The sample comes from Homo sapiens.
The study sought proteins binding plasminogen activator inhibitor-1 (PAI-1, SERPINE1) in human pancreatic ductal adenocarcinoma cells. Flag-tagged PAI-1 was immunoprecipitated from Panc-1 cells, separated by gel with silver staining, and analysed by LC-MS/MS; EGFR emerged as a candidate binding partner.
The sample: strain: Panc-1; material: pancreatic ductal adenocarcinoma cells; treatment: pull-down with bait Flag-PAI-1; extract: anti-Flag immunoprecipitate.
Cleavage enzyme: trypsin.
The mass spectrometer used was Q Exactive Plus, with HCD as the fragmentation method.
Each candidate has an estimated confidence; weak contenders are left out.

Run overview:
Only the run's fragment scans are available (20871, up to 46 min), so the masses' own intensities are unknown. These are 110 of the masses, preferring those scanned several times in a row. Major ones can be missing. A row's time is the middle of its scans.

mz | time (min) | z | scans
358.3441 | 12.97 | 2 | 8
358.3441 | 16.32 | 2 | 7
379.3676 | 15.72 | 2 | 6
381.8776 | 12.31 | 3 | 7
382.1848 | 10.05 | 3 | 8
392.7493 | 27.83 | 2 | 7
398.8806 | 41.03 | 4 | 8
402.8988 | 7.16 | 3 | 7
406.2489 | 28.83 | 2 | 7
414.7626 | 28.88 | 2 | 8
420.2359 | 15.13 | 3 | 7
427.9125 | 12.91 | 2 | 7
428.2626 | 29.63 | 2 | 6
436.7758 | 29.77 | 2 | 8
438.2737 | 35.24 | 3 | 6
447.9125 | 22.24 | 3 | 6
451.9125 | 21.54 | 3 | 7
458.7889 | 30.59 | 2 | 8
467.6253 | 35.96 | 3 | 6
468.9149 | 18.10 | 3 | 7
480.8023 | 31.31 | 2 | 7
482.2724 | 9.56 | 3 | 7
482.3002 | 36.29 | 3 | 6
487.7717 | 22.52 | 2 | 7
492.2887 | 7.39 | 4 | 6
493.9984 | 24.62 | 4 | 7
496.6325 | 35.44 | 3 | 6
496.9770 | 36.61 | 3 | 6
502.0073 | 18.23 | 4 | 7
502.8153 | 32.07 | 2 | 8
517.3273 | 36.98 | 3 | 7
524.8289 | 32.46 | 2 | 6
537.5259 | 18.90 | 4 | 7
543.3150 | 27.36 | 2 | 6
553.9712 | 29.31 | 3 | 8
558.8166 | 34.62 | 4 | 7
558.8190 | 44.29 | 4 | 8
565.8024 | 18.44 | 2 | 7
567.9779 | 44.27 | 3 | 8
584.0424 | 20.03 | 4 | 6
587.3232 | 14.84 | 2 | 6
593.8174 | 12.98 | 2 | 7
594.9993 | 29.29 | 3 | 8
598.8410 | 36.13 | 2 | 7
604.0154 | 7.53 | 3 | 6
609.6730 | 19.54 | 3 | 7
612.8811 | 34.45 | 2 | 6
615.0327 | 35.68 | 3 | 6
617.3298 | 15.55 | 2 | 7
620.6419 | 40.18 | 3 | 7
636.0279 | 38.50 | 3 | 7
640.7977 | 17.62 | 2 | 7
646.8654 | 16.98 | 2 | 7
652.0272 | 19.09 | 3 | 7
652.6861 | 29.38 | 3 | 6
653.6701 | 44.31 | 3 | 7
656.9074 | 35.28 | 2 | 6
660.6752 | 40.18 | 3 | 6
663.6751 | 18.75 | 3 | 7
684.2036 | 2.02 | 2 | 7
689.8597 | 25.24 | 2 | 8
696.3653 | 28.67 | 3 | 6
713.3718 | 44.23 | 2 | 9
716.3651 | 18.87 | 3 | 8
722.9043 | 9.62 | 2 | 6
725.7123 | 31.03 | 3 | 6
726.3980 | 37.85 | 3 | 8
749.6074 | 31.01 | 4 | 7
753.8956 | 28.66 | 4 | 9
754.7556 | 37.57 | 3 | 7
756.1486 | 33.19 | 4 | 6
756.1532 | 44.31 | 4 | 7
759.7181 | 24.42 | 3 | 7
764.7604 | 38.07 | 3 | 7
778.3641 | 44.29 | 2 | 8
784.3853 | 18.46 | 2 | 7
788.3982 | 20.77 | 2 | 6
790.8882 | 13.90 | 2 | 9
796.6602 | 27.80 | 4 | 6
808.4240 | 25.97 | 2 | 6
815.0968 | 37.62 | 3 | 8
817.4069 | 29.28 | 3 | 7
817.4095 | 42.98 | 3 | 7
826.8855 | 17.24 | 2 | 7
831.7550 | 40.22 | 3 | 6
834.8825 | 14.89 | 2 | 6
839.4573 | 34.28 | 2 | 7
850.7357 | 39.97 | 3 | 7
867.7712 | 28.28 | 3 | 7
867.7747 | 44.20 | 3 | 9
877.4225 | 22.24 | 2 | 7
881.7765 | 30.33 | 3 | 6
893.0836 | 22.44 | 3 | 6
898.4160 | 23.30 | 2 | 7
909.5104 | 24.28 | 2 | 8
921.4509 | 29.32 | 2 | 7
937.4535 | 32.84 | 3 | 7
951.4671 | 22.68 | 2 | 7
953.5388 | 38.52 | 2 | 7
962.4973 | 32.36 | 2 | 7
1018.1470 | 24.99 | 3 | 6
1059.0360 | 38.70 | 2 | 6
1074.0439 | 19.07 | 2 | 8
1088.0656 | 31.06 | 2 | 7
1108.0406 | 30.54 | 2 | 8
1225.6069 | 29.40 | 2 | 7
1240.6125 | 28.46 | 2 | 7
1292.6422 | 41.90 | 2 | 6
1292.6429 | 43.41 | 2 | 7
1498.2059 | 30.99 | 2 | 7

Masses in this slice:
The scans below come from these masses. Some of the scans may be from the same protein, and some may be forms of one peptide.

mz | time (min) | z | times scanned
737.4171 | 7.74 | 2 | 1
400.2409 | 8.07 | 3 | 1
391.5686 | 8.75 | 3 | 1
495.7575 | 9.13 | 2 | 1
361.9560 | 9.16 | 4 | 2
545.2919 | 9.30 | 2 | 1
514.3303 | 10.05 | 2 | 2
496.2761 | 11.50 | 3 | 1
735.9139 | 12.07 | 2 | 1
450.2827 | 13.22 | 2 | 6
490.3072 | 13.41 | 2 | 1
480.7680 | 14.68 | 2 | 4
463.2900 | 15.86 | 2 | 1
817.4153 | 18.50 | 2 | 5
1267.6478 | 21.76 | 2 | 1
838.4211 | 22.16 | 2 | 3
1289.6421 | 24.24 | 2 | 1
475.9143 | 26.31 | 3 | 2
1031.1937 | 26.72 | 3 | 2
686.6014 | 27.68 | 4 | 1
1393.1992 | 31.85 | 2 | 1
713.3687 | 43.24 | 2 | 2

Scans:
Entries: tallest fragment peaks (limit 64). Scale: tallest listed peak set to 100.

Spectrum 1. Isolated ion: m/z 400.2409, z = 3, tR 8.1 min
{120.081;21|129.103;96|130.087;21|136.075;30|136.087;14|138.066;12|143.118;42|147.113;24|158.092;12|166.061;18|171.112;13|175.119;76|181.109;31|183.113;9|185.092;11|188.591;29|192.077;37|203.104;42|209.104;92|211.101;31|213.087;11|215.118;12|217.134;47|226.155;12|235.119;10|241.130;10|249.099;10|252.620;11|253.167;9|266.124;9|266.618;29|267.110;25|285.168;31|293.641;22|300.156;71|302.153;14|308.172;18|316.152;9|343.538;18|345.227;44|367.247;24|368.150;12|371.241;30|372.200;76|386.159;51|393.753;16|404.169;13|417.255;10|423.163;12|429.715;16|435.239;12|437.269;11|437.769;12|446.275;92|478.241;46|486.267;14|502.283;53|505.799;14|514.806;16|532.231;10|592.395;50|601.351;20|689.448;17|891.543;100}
Candidate sequences:
1) VAHPIRPKPPS (uncertain, 50%)
From: Pre-mRNA-processing factor 19 (PRPF19, Q9UMS4), if the peptide is right
Peak annotations: 891.543 -> y8, 446.275 -> y8^2+, 300.156 -> y3, 592.395 -> internal-PIRPK, 143.118 -> a2, 203.104 -> y2, 367.247 -> internal-PIR, 308.172 -> b3, 343.538 -> y9^3+, 689.448 -> internal-PIRPKP, 514.806 -> y9^2+, 505.799 -> y9-H2O^2+, 171.112 -> b2, 437.769 -> y8-NH3^2+, 185.092 -> y2-H2O, 437.269 -> y8-H2O^2+

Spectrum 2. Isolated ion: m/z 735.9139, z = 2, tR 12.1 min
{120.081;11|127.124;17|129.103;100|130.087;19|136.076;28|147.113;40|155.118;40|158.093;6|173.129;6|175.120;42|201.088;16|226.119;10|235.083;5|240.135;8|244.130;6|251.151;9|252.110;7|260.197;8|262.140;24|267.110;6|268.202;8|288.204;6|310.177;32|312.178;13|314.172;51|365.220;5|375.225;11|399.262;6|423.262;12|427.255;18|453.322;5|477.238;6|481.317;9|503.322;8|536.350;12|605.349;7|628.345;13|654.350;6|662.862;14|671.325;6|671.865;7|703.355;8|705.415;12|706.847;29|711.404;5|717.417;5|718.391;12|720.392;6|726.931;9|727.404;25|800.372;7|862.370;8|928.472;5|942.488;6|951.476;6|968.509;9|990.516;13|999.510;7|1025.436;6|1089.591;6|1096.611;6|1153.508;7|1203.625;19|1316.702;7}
Candidate sequences:
1) [+26.0157]-KLNVTEQEKIDK (favoured, 75%)
From: Alpha-enolase (ENO1, P06733), if the peptide is right
Peak annotations: 129.103 -> y1-H2O, 147.113 -> y1, 155.118 -> b1, 727.404 -> p-NH3^2+, 262.140 -> y2, 1203.625 -> y10, 130.087 -> y1-NH3, 127.124 -> a1, 662.862 -> b11^2+, 990.516 -> y8, 375.225 -> y3, 968.509 -> b8, 481.317 -> b4, 503.322 -> y4, 268.202 -> b2, 605.349 -> b10^2+, 1316.702 -> y11, 244.130 -> y2-H2O, 951.476 -> b8-NH3, 1096.611 -> b9, 654.350 -> b11-NH3^2+, 1089.591 -> y9, 453.322 -> a4, 365.220 -> b3-NH3, 711.404 -> b6

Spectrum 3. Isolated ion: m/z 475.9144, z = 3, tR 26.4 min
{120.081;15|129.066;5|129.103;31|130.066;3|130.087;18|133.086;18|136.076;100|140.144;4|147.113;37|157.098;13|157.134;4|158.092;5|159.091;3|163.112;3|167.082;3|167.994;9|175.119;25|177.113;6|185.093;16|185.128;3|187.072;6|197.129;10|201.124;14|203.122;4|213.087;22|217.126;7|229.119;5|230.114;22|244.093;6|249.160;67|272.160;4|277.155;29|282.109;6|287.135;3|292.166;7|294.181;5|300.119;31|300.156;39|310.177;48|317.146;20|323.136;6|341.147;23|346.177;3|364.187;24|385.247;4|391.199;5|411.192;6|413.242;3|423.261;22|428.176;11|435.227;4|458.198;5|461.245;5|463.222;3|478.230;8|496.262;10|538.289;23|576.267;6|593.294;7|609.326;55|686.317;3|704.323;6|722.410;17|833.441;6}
Candidate sequences:
1) YISPDQLADLYK (secure, 99%)
From: Alpha-enolase (ENO1, P06733)
Peak annotations: 136.076 -> immonium Y, 249.160 -> a2, 609.326 -> y5, 310.177 -> y2, 300.156 -> internal-LAD, 147.113 -> y1, 129.103 -> y1-H2O, 300.119 -> internal-SPD, 277.155 -> b2, 364.187 -> b3, 538.289 -> y4, 341.147 -> internal-PDQ, 423.261 -> y3, 213.087 -> internal-PD, 130.087 -> y1-NH3, 722.410 -> y6, 185.093 -> internal-SP, 201.124 -> internal-IS, 157.098 -> internal-SP-CO, 428.176 -> internal-SPDQ, 292.166 -> y2-H2O, 704.323 -> b6, 833.441 -> y7-NH3, 576.267 -> b5, 187.072 -> internal-AD, 244.093 -> internal-DQ, 282.109 -> internal-SPD-H2O, 229.119 -> internal-DL, 461.245 -> b4, 157.134 -> internal-LA-CO, 413.242 -> internal-LADL, 185.128 -> internal-LA, 463.222 -> internal-ADLY, 346.177 -> b3-H2O, 686.317 -> b6-H2O, 167.082 -> internal-SP-H2O

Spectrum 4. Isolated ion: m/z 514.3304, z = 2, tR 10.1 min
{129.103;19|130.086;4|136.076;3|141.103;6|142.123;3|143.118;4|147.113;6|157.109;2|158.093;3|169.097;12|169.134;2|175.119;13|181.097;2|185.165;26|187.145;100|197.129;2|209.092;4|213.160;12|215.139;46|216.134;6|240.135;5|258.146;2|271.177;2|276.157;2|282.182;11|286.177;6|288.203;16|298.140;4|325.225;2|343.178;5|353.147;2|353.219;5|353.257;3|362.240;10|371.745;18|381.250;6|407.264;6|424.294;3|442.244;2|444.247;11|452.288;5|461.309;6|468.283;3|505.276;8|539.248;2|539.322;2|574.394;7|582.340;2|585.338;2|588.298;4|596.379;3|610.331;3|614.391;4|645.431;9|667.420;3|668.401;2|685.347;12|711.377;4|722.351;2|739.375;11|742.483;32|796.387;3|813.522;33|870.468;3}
Candidate sequences:
1) TIAPALVSKK (secure, 99%)
From: Alpha-enolase (ENO1, P06733)
Peak annotations: 187.145 -> a2, 215.139 -> b2, 813.522 -> y8, 742.483 -> y7, 185.165 -> internal-LV-CO, 129.103 -> y1-H2O, 371.745 -> y7^2+, 169.097 -> internal-AP, 213.160 -> internal-LV, 282.182 -> internal-IAP, 362.240 -> y3, 645.431 -> y6, 574.394 -> y5, 461.309 -> y4, 147.113 -> y1, 141.103 -> internal-AP-CO, 216.134 -> internal-SK, 407.264 -> y8^2+, 381.250 -> internal-PALV, 286.177 -> b3, 240.135 -> internal-APA, 353.219 -> internal-IAPA, 130.086 -> y1-NH3, 596.379 -> internal-PALVSK, 468.283 -> internal-PALVS, 197.129 -> b2-H2O

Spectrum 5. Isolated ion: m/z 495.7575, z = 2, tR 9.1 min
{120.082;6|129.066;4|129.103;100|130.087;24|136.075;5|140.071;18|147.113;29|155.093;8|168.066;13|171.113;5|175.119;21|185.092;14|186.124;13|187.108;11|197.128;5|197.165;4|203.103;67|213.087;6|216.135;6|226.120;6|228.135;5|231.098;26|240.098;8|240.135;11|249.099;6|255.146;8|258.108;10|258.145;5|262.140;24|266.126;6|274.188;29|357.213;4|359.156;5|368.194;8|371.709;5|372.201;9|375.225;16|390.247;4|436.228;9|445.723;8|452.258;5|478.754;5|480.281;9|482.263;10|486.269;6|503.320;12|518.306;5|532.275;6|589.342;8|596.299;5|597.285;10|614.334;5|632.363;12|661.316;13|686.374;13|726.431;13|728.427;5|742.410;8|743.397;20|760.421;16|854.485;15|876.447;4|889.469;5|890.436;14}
Candidate sequences:
1) TEQEKIDK (secure, 99%)
From: Alpha-enolase (ENO1, P06733)
Peak annotations: 129.103 -> y1-H2O, 203.103 -> a2, 147.113 -> y1, 231.098 -> b2, 262.140 -> y2, 130.087 -> y1-NH3, 743.397 -> y6-NH3, 760.421 -> y6, 375.225 -> y3, 632.363 -> y5, 503.320 -> y4, 372.201 -> y6-NH3^2+, 436.228 -> y7-H2O^2+, 742.410 -> y6-H2O, 213.087 -> b2-H2O, 371.709 -> y6-H2O^2+, 889.469 -> y7, 359.156 -> b3, 357.213 -> y3-H2O

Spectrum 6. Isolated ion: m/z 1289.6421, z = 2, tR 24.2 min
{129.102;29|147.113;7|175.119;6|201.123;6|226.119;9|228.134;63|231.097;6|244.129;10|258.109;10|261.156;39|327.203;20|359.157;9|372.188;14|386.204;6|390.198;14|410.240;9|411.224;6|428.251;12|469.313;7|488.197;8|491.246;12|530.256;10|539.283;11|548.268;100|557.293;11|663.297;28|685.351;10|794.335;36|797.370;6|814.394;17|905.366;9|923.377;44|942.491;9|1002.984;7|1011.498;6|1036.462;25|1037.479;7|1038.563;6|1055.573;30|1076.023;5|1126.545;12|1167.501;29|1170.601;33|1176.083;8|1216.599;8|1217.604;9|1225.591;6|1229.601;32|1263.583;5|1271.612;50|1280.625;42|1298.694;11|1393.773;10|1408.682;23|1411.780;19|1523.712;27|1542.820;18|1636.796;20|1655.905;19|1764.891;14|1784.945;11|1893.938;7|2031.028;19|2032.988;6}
Candidate sequences:
1) LNVTEQEKIDKLMIEMDGTENK (secure, 99%)
From: Alpha-enolase (ENO1, P06733)
Peak annotations: 548.268 -> y5, 228.134 -> b2, 923.377 -> y8, 1280.625 -> p-H2O^2+, 261.156 -> y2, 794.335 -> y7, 1170.601 -> b10, 1055.573 -> b9, 129.102 -> y1-H2O, 1167.501 -> y10, 663.297 -> y6, 1523.712 -> y13, 1036.462 -> y9, 1408.682 -> y12, 327.203 -> b3, 1636.796 -> y14, 1655.905 -> b14, 1411.780 -> b12, 2031.028 -> b17, 1542.820 -> b13, 814.394 -> b7, 1764.891 -> y15, 390.198 -> y3, 372.188 -> y3-H2O, 1126.545 -> y19^2+, 428.251 -> b4, 491.246 -> y4, 1784.945 -> b15, 539.283 -> b5-H2O, 1298.694 -> b11, 557.293 -> b5, 685.351 -> b6, 258.109 -> internal-EQ, 530.256 -> y5-H2O, 1393.773 -> b12-H2O, 244.129 -> y2-NH3, 905.366 -> y8-H2O, 410.240 -> b4-H2O, 942.491 -> b8, 359.157 -> internal-TEQ, 1216.599 -> b21^2+, 1176.083 -> y20^2+, 488.197 -> internal-TEQE, 1002.984 -> y17-NH3^2+, 147.113 -> y1, 1893.938 -> y16, 231.097 -> internal-TE, 411.224 -> b4-NH3, 797.370 -> b7-NH3, 201.123 -> internal-VT, 1011.498 -> y17^2+, 386.204 -> internal-QEK, 1076.023 -> y18^2+

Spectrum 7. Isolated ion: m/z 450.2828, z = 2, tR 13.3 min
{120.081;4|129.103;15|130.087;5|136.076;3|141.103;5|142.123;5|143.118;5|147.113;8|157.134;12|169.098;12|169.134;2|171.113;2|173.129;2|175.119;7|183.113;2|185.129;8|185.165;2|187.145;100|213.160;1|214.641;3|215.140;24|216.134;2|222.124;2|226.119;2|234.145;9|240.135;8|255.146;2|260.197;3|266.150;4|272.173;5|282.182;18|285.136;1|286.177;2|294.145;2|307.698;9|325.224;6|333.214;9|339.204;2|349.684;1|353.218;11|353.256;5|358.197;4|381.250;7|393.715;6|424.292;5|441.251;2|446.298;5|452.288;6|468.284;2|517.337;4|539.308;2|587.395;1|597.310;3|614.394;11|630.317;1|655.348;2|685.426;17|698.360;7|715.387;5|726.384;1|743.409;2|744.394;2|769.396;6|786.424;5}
Against scan 4, this peptide measures about 128.10 Da lighter. Recurring here: that scan's b2, b3 and y1. Moved by the same mass: scan 4's y3 to 234.145 (y2 here), y4 to 333.214 (y3 here), y5 to 446.298 (y4 here), y6 to 517.337 (y5 here), y7 to 614.394 (y6 here).
Candidate sequences:
1) TIAPALVSK (secure, 99%)
From: Alpha-enolase (ENO1, P06733)
Peak annotations: 187.145 -> a2, 215.140 -> b2, 282.182 -> internal-IAP, 685.426 -> y7, 129.103 -> y1-H2O, 157.134 -> internal-IA-CO, 169.098 -> internal-AP, 614.394 -> y6, 353.218 -> internal-IAPA, 307.698 -> y6^2+, 333.214 -> y3, 234.145 -> y2, 147.113 -> y1, 185.129 -> internal-IA, 240.135 -> internal-APA, 381.250 -> internal-PALV, 141.103 -> internal-AP-CO, 130.087 -> y1-NH3, 446.298 -> y4, 517.337 -> y5, 468.284 -> internal-PALVS, 216.134 -> y2-H2O, 286.177 -> b3, 185.165 -> internal-LV-CO, 213.160 -> internal-LV

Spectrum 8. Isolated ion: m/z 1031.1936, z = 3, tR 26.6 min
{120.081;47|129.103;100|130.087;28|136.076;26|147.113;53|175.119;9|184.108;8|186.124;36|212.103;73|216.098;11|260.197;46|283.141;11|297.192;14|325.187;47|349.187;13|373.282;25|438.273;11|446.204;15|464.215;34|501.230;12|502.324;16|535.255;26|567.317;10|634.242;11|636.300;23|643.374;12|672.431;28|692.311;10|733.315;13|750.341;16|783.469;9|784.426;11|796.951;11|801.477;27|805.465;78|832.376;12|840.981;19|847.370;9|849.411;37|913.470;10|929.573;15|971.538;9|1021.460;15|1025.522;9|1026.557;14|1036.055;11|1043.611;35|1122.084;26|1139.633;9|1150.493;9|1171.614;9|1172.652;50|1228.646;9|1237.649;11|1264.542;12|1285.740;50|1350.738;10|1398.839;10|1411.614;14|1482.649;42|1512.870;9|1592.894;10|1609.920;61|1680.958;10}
Candidate sequences:
1) YGKDATNVGDEGGFAPNILENKEGLELLK (secure, 99%)
From: Alpha-enolase (ENO1, P06733)
Peak annotations: 129.103 -> y1-H2O, 805.465 -> y14^2+, 212.103 -> internal-PN, 1609.920 -> y14, 147.113 -> y1, 1172.652 -> y10, 1285.740 -> y11, 325.187 -> internal-PNI, 120.081 -> immonium F, 260.197 -> y2, 1482.649 -> b15, 849.411 -> b8, 186.124 -> internal-GK, 1043.611 -> y9, 464.215 -> b4, 130.087 -> y1-NH3, 672.431 -> y6, 801.477 -> y7, 535.255 -> b5, 1122.084 -> y21^2+, 136.076 -> immonium Y, 373.282 -> y3, 636.300 -> b6, 840.981 -> y15^2+, 502.324 -> y4, 750.341 -> b7, 1021.460 -> b10, 929.573 -> y8, 446.204 -> b4-H2O, 1411.614 -> b14, 733.315 -> b7-NH3, 349.187 -> b3, 643.374 -> y11^2+, 1264.542 -> b13, 501.230 -> internal-ENKE, 438.273 -> internal-PNIL, 796.951 -> y14-NH3^2+, 283.141 -> internal-APN, 216.098 -> internal-TN, 1036.055 -> y19^2+, 567.317 -> internal-PNILE, 1680.958 -> y15, 1592.894 -> y14-NH3, 783.469 -> y7-H2O, 1228.646 -> y23^2+, 1171.614 -> y22^2+, 1025.522 -> p-NH3^3+, 847.370 -> b17^2+, 1150.493 -> b11, 971.538 -> y18^2+, 1512.870 -> y13, 184.108 -> internal-PN-CO

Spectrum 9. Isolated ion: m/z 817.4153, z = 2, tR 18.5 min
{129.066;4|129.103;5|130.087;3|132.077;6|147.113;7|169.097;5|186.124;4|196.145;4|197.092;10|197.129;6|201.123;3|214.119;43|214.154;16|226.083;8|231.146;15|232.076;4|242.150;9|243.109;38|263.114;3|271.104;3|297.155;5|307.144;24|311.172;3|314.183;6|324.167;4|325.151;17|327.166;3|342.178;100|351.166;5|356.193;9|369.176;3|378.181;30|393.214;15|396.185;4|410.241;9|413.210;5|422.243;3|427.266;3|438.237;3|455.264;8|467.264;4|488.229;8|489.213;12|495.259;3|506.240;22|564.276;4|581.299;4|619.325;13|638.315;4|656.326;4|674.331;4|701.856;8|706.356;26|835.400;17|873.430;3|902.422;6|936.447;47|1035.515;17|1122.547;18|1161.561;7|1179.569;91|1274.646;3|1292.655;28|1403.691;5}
Candidate sequences:
1) VNQIGSVTESLQAC[+57.0215]K (favoured, 80%)
2) VNQIGSVTESIQAC[+57.0215]K (outside chance, 15%)
From: Alpha-enolase (ENO1, P06733) (or a close relative)
Peak annotations under the best match: 342.178 -> b3, 1179.569 -> y11, 936.447 -> y8, 214.119 -> b2, 243.109 -> internal-NQ, 378.181 -> y3, 1292.655 -> y12, 706.356 -> y6, 307.144 -> y2, 506.240 -> y4, 1122.547 -> y10, 1035.515 -> y9, 325.151 -> b3-NH3, 835.400 -> y7, 214.154 -> internal-QI-CO, 619.325 -> y5, 489.213 -> y4-NH3, 197.092 -> b2-NH3, 356.193 -> internal-NQI, 242.150 -> internal-QI, 701.856 -> y13-H2O^2+, 455.264 -> b4, 488.229 -> y4-H2O, 1161.561 -> y11-H2O, 147.113 -> y1, 314.183 -> a3, 129.103 -> y1-H2O, 1403.691 -> y13-NH3, 186.124 -> a2, 638.315 -> y12-NH3^2+, 324.167 -> b3-H2O, 232.076 -> internal-AC[+57.0215], 581.299 -> b6-H2O, 130.087 -> y1-NH3, 427.266 -> a4, 1274.646 -> y12-H2O, 438.237 -> b4-NH3, 201.123 -> internal-VT, 495.259 -> b5-NH3

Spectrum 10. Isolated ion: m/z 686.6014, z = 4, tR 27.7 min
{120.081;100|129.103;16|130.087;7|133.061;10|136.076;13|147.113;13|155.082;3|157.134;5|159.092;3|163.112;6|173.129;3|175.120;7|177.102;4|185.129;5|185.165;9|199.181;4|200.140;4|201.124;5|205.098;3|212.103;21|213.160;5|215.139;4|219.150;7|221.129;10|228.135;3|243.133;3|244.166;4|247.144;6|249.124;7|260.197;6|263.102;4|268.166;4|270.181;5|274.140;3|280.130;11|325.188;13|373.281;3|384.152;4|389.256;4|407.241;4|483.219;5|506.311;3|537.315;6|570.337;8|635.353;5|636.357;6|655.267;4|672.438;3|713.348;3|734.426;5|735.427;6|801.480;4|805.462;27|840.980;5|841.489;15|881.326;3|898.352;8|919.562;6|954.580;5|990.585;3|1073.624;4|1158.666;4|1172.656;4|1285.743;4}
Relative to scan 8, this peptide measures about 348.18 Da lighter. Recurring here: that scan's y2, y3, y6, y7, y10, y11, y14^2+ and y15^2+.
Candidate sequences:
1) DATNVGDEGGFAPNILENKEGLELLK (probable, 90%)
From: Alpha-enolase (ENO1, P06733)
Peak annotations: 120.081 -> immonium F, 805.462 -> y14^2+, 212.103 -> internal-PN, 129.103 -> y1-H2O, 147.113 -> y1, 325.188 -> internal-PNI, 898.352 -> b10-H2O, 130.087 -> y1-NH3, 260.197 -> y2, 537.315 -> y14^3+, 840.980 -> y15^2+, 483.219 -> b5-H2O, 1172.656 -> y10, 177.102 -> internal-GF-CO, 1285.743 -> y11, 801.480 -> y7, 215.139 -> internal-LE-CO, 200.140 -> internal-NI-CO, 384.152 -> b4-H2O, 655.267 -> b7-H2O, 205.098 -> internal-GF, 672.438 -> y6, 373.281 -> y3, 243.133 -> internal-LE, 228.135 -> internal-NI

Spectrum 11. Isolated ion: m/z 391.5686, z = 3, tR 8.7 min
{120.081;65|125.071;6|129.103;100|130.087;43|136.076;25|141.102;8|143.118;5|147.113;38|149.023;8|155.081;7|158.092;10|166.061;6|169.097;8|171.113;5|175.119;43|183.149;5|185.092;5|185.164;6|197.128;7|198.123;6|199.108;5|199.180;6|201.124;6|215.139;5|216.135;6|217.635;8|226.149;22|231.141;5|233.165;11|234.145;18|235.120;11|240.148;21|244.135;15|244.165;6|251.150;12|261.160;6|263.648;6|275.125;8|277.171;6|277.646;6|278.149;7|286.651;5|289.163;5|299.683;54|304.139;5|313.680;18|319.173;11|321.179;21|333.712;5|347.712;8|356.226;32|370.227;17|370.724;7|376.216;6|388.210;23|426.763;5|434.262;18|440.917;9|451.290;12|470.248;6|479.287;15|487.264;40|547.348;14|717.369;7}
Candidate sequences:
1) RKGHFLLSSK (secure, 99%)
From: E3 ubiquitin-protein ligase TRIM21 (TRIM21, P19474)
Peak annotations: 129.103 -> y1-H2O, 120.081 -> immonium F, 130.087 -> y1-NH3, 147.113 -> y1, 240.148 -> b4^2+, 321.179 -> y3, 313.680 -> b5^2+, 434.262 -> y4, 234.145 -> y2, 370.227 -> b6^2+, 479.287 -> b4, 547.348 -> y5, 451.290 -> a4, 217.635 -> y4^2+, 347.712 -> y6^2+, 216.135 -> y2-H2O, 231.141 -> b4-H2O^2+, 426.763 -> b7^2+

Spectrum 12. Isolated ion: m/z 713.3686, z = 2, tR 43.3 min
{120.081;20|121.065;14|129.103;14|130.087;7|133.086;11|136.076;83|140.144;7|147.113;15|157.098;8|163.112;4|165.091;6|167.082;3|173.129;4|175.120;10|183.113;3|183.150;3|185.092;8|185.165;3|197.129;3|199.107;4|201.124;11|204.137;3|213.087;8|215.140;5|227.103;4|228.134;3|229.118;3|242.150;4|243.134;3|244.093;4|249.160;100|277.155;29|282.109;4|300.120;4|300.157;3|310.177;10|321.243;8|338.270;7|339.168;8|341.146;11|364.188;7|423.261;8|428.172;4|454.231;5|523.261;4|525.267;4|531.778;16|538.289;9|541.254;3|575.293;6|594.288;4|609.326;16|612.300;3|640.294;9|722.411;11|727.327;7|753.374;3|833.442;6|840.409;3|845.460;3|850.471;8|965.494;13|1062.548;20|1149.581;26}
Same neutral mass as scan 3, in a different charge state, but 17 min later. Recurring here: that scan's b2, b3, y1, y2, y3, y4, y5 and y6.
Candidate sequences:
1) YISPDQLADLYK (secure, 99%)
From: Alpha-enolase (ENO1, P06733)
Peak annotations: 249.160 -> a2, 136.076 -> immonium Y, 277.155 -> b2, 1149.581 -> y10, 1062.548 -> y9, 531.778 -> y9^2+, 609.326 -> y5, 147.113 -> y1, 129.103 -> y1-H2O, 965.494 -> y8, 722.411 -> y6, 341.146 -> internal-PDQ, 201.124 -> internal-IS, 310.177 -> y2, 640.294 -> internal-PDQLAD, 538.289 -> y4, 213.087 -> internal-PD, 185.092 -> internal-SP, 850.471 -> y7, 423.261 -> y3, 157.098 -> internal-SP-CO, 130.087 -> y1-NH3, 364.188 -> b3, 833.442 -> y7-NH3, 575.293 -> y10^2+, 454.231 -> internal-PDQL, 523.261 -> y9-NH3^2+, 244.093 -> internal-DQ, 282.109 -> internal-SPD-H2O, 300.120 -> internal-SPD, 525.267 -> internal-PDQLA, 173.129 -> internal-IS-CO, 242.150 -> internal-QL, 183.113 -> internal-IS-H2O, 229.118 -> internal-DL, 300.157 -> internal-LAD, 167.082 -> internal-SP-H2O

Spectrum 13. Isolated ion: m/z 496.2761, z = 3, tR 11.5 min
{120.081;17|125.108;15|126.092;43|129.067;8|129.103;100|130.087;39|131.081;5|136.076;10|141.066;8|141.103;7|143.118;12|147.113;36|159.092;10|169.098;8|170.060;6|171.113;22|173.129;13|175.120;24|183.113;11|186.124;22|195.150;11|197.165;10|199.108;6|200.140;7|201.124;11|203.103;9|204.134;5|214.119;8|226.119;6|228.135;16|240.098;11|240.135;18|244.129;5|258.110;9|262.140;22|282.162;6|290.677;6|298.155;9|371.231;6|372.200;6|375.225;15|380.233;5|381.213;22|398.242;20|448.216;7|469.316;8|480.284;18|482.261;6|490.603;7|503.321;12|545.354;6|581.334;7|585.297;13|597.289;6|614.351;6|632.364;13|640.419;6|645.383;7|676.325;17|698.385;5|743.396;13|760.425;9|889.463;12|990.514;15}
Compared with scan 5, the neutral mass is about 496.31 Da heavier. Recurring here: that scan's y1, y2, y3, y4, y5, y6 and y7.
Candidate sequences:
1) [+42.0106]-KLNVTEQEKIDK (probable, 90%)
From: Alpha-enolase (ENO1, P06733)
Peak annotations: 129.103 -> y1-H2O, 130.087 -> y1-NH3, 147.113 -> y1, 381.213 -> b3-NH3, 262.140 -> y2, 171.113 -> b1, 398.242 -> b3, 480.284 -> b4-NH3, 375.225 -> y3, 990.514 -> y8, 743.396 -> y6-NH3, 632.364 -> y5, 503.321 -> y4, 889.463 -> y7, 143.118 -> a1, 760.425 -> y6, 490.603 -> p-NH3^3+, 581.334 -> b5-NH3, 290.677 -> b5-H2O^2+, 372.200 -> y6-NH3^2+, 371.231 -> internal-EKI, 614.351 -> y5-H2O, 380.233 -> b3-H2O, 244.129 -> y2-H2O

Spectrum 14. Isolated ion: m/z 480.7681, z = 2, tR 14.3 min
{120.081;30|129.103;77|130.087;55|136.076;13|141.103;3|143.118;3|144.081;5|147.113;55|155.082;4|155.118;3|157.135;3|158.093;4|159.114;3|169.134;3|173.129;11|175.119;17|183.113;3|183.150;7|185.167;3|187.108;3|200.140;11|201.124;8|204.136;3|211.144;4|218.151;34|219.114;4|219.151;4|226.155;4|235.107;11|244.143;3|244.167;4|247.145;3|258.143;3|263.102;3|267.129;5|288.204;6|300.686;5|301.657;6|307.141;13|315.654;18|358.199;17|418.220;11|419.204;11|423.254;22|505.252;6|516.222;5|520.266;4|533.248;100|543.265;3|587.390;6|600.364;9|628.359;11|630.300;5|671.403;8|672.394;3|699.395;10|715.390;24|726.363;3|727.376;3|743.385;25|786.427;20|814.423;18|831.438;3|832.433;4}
Candidate sequences:
1) N[+0.9840]FRNPLAK (secure, 98%)
From: Alpha-enolase (ENO1, P06733)
Peak annotations: 533.248 -> b4, 129.103 -> y1-H2O, 147.113 -> y1, 130.087 -> y1-NH3, 218.151 -> y2, 120.081 -> immonium F, 743.385 -> b6, 715.390 -> a6, 423.254 -> y7^2+, 786.427 -> a7, 315.654 -> b5^2+, 814.423 -> b7, 307.141 -> b5-NH3^2+, 419.204 -> b3, 200.140 -> y2-H2O, 418.220 -> internal-FRN, 235.107 -> a2, 201.124 -> y2-NH3, 183.150 -> internal-PL-CO, 505.252 -> a4, 516.222 -> b4-NH3, 630.300 -> b5, 267.129 -> b4^2+, 211.144 -> internal-PL, 263.102 -> b2, 726.363 -> b6-NH3

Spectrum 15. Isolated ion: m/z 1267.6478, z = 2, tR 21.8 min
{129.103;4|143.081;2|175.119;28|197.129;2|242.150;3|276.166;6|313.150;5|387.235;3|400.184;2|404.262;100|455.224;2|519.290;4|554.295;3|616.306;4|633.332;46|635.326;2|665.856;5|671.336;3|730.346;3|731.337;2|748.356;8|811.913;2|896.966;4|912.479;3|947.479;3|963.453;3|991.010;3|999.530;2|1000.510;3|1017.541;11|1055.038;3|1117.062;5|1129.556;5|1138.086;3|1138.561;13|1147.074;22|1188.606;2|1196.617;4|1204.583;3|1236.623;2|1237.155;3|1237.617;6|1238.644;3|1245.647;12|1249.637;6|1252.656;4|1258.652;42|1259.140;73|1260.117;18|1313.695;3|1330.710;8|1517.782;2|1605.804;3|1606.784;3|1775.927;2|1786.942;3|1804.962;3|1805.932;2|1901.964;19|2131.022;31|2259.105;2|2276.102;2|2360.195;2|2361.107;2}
Candidate sequences:
1) AAVPSGASTGIYEALELRDNDKTR (secure, 99%)
From: Alpha-enolase (ENO1, P06733)
Peak annotations: 404.262 -> y3, 1259.140 -> p-NH3^2+, 633.332 -> y5, 1258.652 -> p-H2O^2+, 2131.022 -> b21, 175.119 -> y1, 1147.074 -> y21^2+, 1901.964 -> b19, 1138.561 -> y21-NH3^2+, 1017.541 -> y8, 748.356 -> y6, 1330.710 -> y11, 276.166 -> y2, 1129.556 -> y9-NH3, 313.150 -> internal-PSGA, 1196.617 -> y22^2+, 616.306 -> y5-NH3, 519.290 -> y4, 896.966 -> y15^2+, 1000.510 -> y8-NH3, 730.346 -> y6-H2O, 1313.695 -> y11-NH3, 1204.583 -> b13, 912.479 -> b11, 1605.804 -> y13-NH3, 947.479 -> y16^2+, 554.295 -> b7, 242.150 -> b3, 1138.086 -> y21-H2O^2+, 1055.038 -> y19^2+, 991.010 -> y17^2+, 387.235 -> y3-NH3, 1786.942 -> b18, 197.129 -> internal-VP, 999.530 -> y8-H2O, 1775.927 -> y15-NH3, 2360.195 -> b23, 811.913 -> y13^2+, 2259.105 -> b22, 731.337 -> y6-NH3, 143.081 -> b2, 2276.102 -> y21-NH3, 400.184 -> internal-PSGAS

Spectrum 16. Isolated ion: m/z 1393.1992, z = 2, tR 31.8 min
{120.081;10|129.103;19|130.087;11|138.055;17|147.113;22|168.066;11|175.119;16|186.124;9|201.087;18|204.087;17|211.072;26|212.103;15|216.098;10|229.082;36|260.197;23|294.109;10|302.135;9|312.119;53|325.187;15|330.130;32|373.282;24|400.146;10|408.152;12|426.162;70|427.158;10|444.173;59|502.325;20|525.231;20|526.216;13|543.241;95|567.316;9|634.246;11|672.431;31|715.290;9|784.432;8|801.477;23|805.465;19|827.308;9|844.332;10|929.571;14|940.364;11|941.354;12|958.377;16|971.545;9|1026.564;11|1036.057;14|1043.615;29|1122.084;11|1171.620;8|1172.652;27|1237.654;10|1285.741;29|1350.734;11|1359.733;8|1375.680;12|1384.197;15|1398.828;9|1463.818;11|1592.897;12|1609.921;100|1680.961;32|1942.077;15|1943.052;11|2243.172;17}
Relative to scan 10, this peptide measures about 42.01 Da heavier. The peaks in common include scan 10's y1, y2, y3, y6, y7, y10, y11 and y14^2+.
Candidate sequences:
1) [+42.0106]-DATNVGDEGGFAPNILENKEGLELLK (probable, 90%)
From: Alpha-enolase (ENO1, P06733)
Peak annotations: 1609.921 -> y14, 543.241 -> b5, 426.162 -> b4-H2O, 444.173 -> b4, 312.119 -> b3-H2O, 229.082 -> b2, 330.130 -> b3, 1680.961 -> y15, 672.431 -> y6, 1285.741 -> y11, 1043.615 -> y9, 1172.652 -> y10, 211.072 -> b2-H2O, 373.282 -> y3, 801.477 -> y7, 260.197 -> y2, 147.113 -> y1, 525.231 -> b5-H2O, 502.325 -> y4, 805.465 -> y14^2+, 129.103 -> y1-H2O, 201.087 -> a2, 2243.172 -> y21, 958.377 -> b10, 1384.197 -> p-H2O^2+, 212.103 -> internal-PN, 1942.077 -> y18, 325.187 -> internal-PNI, 929.571 -> y8, 1036.057 -> y19^2+, 526.216 -> b5-NH3, 1592.897 -> y14-NH3, 941.354 -> b10-NH3, 940.364 -> b10-H2O, 1122.084 -> y21^2+, 130.087 -> y1-NH3, 216.098 -> internal-TN, 844.332 -> b8, 120.081 -> immonium F, 715.290 -> b7, 827.308 -> b8-NH3, 971.545 -> y18^2+, 567.316 -> internal-PNILE, 302.135 -> a3, 1398.828 -> y12, 1171.620 -> y22^2+

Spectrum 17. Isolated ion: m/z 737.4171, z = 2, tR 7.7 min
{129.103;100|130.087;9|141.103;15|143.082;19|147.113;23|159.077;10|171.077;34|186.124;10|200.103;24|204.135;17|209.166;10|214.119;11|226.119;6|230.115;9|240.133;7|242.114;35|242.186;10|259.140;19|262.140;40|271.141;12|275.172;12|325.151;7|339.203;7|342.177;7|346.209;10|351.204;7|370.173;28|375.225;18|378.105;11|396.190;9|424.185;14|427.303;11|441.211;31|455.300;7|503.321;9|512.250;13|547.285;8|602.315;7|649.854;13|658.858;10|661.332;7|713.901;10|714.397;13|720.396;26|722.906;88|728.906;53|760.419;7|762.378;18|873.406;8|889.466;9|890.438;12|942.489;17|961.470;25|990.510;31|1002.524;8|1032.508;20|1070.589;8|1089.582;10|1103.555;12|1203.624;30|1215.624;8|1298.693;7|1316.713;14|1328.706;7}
Candidate sequences: unassigned

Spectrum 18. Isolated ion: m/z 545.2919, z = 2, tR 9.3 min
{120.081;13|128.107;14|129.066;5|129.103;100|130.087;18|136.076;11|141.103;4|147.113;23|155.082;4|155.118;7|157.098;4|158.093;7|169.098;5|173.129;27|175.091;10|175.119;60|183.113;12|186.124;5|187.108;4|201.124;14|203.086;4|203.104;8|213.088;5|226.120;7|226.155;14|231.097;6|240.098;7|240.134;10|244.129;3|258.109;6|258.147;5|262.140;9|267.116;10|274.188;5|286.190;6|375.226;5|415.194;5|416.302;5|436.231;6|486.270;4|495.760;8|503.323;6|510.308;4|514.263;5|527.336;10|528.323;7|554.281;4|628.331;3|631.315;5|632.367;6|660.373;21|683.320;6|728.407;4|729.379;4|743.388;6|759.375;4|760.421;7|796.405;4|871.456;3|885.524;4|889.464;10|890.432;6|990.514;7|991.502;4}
Compared with scan 5, this peptide measures about 99.07 Da heavier. Shared peaks include scan 5's y1, y2, y3, y4, y5, y6 and y7.
Candidate sequences:
1) VTEQEKIDK (secure, 99%)
From: Alpha-enolase (ENO1, P06733)
Peak annotations: 129.103 -> y1-H2O, 173.129 -> a2, 147.113 -> y1, 130.087 -> y1-NH3, 201.124 -> b2, 183.113 -> b2-H2O, 889.464 -> y7, 262.140 -> y2, 495.760 -> y8^2+, 990.514 -> y8, 760.421 -> y6, 503.323 -> y4, 436.231 -> y7-H2O^2+, 632.367 -> y5, 375.226 -> y3, 871.456 -> y7-H2O, 244.129 -> y2-H2O

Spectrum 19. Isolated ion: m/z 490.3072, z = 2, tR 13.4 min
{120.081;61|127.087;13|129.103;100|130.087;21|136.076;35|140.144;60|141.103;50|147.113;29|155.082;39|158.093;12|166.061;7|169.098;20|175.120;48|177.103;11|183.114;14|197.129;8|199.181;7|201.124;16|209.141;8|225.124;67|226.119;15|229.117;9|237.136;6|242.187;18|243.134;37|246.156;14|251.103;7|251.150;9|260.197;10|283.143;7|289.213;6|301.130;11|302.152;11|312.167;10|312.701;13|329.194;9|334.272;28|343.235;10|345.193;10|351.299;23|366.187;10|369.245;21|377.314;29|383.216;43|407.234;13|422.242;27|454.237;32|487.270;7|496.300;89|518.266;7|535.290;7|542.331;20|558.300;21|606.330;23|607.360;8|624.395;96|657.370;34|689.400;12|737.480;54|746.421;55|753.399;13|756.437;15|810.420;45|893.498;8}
Candidate sequences:
1) [+42.0106]-SILKIHAR (secure, 99%)
From: Alpha-enolase (ENO1, P06733)
Peak annotations: 624.395 -> y5, 496.300 -> y4, 225.124 -> b2-H2O, 737.480 -> y6, 175.120 -> y1, 383.216 -> y3, 243.134 -> b2, 369.245 -> y6^2+, 246.156 -> y2, 312.701 -> y5^2+, 158.093 -> y1-NH3, 366.187 -> y3-NH3
Further peaks fit a co-eluting peptide: LDYGQHVVAGTPGR/3 at m/z 490.59, with 229.117 -> b2, 329.194 -> y3, 558.300 -> y6, 657.370 -> y7, 756.437 -> y8, 893.498 -> y9

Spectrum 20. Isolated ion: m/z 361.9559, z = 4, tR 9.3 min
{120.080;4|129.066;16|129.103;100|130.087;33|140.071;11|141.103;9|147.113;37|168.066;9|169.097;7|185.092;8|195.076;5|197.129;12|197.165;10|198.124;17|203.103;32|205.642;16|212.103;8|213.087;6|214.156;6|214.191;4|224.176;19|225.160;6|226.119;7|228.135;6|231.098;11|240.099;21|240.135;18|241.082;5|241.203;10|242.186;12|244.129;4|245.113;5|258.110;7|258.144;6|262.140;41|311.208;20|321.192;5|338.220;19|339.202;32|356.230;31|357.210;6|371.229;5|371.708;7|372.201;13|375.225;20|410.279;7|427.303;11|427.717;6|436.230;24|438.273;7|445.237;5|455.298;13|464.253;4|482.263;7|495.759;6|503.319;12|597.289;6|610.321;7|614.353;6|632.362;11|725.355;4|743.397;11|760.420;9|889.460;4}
Relative to scan 13, the neutral mass is about 42.01 Da lighter. The peaks in common include scan 13's y1, y2, y3, y4, y5, y6 and y7. Moved by the same mass: scan 13's b3 to 356.230.
Candidate sequences:
1) KLNVTEQEKIDK (secure, 99%)
From: Alpha-enolase (ENO1, P06733)
Peak annotations: 129.103 -> y1-H2O, 262.140 -> y2, 147.113 -> y1, 130.087 -> y1-NH3, 339.202 -> b3-NH3, 203.103 -> internal-TE-CO, 356.230 -> b3, 436.230 -> y7-H2O^2+, 240.099 -> internal-EQ-H2O, 375.225 -> y3, 224.176 -> b2-H2O, 338.220 -> b3-H2O, 240.135 -> internal-EK-H2O, 455.298 -> b4, 372.201 -> y6-NH3^2+, 503.319 -> y4, 242.186 -> b2, 632.362 -> y5, 231.098 -> internal-TE, 743.397 -> y6-NH3, 427.303 -> a4, 760.420 -> y6, 438.273 -> b4-NH3, 371.708 -> y6-H2O^2+, 258.110 -> internal-EQ, 357.210 -> y3-H2O, 225.160 -> b2-NH3, 495.759 -> y8^2+, 213.087 -> internal-TE-H2O, 228.135 -> internal-LN, 258.144 -> internal-EK, 614.353 -> y5-H2O, 245.113 -> y2-NH3, 445.237 -> y7^2+, 371.229 -> internal-EKI, 244.129 -> y2-H2O, 214.191 -> a2, 889.460 -> y7

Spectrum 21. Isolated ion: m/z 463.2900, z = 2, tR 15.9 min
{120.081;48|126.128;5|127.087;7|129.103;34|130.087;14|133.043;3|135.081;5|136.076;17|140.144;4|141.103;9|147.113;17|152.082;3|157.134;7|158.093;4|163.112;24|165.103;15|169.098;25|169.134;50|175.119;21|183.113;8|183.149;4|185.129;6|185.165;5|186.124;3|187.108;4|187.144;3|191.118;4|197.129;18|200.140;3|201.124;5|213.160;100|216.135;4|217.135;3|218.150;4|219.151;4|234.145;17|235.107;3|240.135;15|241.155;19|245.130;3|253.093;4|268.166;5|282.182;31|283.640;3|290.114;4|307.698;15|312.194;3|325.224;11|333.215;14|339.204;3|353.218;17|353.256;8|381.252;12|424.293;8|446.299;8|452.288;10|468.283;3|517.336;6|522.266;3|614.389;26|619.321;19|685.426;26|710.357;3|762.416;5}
Compared with scan 7, the neutral mass is about 26.01 Da heavier. The peaks in common include that scan's y1, y2, y3, y4, y5, y6, y6^2+ and y7. Moved by the same mass: that scan's b2 to 241.155, b3 to 312.194.
Candidate sequences:
1) [+26.0157]-TIAPALVSK (favoured, 80%)
From: Alpha-enolase (ENO1, P06733), if the peptide is right
Peak annotations: 213.160 -> a2, 129.103 -> y1-H2O, 282.182 -> internal-IAP, 685.426 -> y7, 614.389 -> y6, 241.155 -> b2, 353.218 -> internal-IAPA, 234.145 -> y2, 147.113 -> y1, 240.135 -> internal-APA, 307.698 -> y6^2+, 130.087 -> y1-NH3, 333.215 -> y3, 381.252 -> internal-PALV, 446.299 -> y4, 517.336 -> y5, 216.135 -> y2-H2O, 468.283 -> internal-PALVS, 312.194 -> b3

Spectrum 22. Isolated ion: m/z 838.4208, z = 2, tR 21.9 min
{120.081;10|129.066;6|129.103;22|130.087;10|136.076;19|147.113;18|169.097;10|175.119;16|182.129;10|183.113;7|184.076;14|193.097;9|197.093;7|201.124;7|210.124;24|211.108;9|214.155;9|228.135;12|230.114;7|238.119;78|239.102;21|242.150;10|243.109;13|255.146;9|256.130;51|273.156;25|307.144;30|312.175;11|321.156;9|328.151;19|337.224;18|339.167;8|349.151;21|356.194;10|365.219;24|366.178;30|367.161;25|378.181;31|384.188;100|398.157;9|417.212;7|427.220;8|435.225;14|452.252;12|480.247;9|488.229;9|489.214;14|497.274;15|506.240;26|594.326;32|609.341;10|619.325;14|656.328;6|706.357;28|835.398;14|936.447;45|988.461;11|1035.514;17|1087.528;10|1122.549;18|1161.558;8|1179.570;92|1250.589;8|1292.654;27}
Candidate sequences:
1) [+42.0106]-VNQIGSVTESIQAC[+57.0215]K (outside chance, 30%)
2) [+42.0106]-VNQIGSVTESLQAC[+57.0215]K (outside chance, 30%)
From: Alpha-enolase (ENO1, P06733) (or a close relative), if the peptide is right
Peak annotations under the best match: 384.188 -> b3, 1179.570 -> y11, 238.119 -> b2-H2O, 256.130 -> b2, 936.447 -> y8, 378.181 -> y3, 366.178 -> b3-H2O, 307.144 -> y2, 706.357 -> y6, 1292.654 -> y12, 506.240 -> y4, 367.161 -> b3-NH3, 129.103 -> y1-H2O, 239.102 -> b2-NH3, 147.113 -> y1, 1122.549 -> y10, 1035.514 -> y9, 497.274 -> b4, 489.214 -> y4-NH3, 619.325 -> y5, 835.398 -> y7, 243.109 -> internal-NQ, 228.135 -> a2, 130.087 -> y1-NH3, 356.194 -> a3, 242.150 -> internal-QI, 214.155 -> internal-QI-CO, 488.229 -> y4-H2O, 480.247 -> b4-NH3, 1161.558 -> y11-H2O, 183.113 -> internal-VT-H2O, 201.124 -> internal-VT

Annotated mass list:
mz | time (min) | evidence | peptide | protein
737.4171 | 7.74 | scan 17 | not assigned | -
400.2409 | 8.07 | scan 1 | VAHPIRPKPPS (uncertain) | PRPF19, if the peptide is right
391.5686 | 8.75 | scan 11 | RKGHFLLSSK | TRIM21
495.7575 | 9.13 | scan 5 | TEQEKIDK | ENO1
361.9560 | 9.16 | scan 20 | KLNVTEQEKIDK | ENO1
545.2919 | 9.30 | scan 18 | VTEQEKIDK | ENO1
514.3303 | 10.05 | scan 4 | TIAPALVSKK | ENO1
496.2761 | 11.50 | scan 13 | [+42.0106]-KLNVTEQEKIDK | ENO1
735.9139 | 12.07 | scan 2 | [+26.0157]-KLNVTEQEKIDK (uncertain) | ENO1, if the peptide is right
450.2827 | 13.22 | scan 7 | TIAPALVSK | ENO1
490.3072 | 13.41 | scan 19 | [+42.0106]-SILKIHAR | ENO1
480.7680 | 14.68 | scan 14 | N[+0.9840]FRNPLAK | ENO1
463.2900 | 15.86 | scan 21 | [+26.0157]-TIAPALVSK (uncertain) | ENO1, if the peptide is right
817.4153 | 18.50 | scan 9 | VNQIGSVTESLQAC[+57.0215]K (I or L uncertain) | ENO1 (or a close relative)
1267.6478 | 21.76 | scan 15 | AAVPSGASTGIYEALELRDNDKTR | ENO1
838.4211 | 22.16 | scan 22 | [+42.0106]-VNQIGSVTESIQAC[+57.0215]K (only a guess) | ENO1 (or a close relative), if the peptide is right
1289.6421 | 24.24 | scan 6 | LNVTEQEKIDKLMIEMDGTENK | ENO1
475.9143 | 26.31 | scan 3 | YISPDQLADLYK | ENO1
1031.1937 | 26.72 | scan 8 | YGKDATNVGDEGGFAPNILENKEGLELLK | ENO1
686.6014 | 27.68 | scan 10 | DATNVGDEGGFAPNILENKEGLELLK | ENO1
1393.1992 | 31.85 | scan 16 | [+42.0106]-DATNVGDEGGFAPNILENKEGLELLK | ENO1
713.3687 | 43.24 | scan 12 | YISPDQLADLYK | ENO1

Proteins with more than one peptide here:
- Scans 3, 4, 5, 6, 7, 8, 9, 10, 12, 13, 14, 15, 16, 18, 19 and 20: 13 peptides of Alpha-enolase (ENO1, P06733). These scans cover residues 2-9, 33-56, 72-103, 200-228, 270-281, 344-358 and 427-434 of its 434 residues. 1 of the peptides could also come from a close relative. Scans 2, 21 and 22 may belong here too.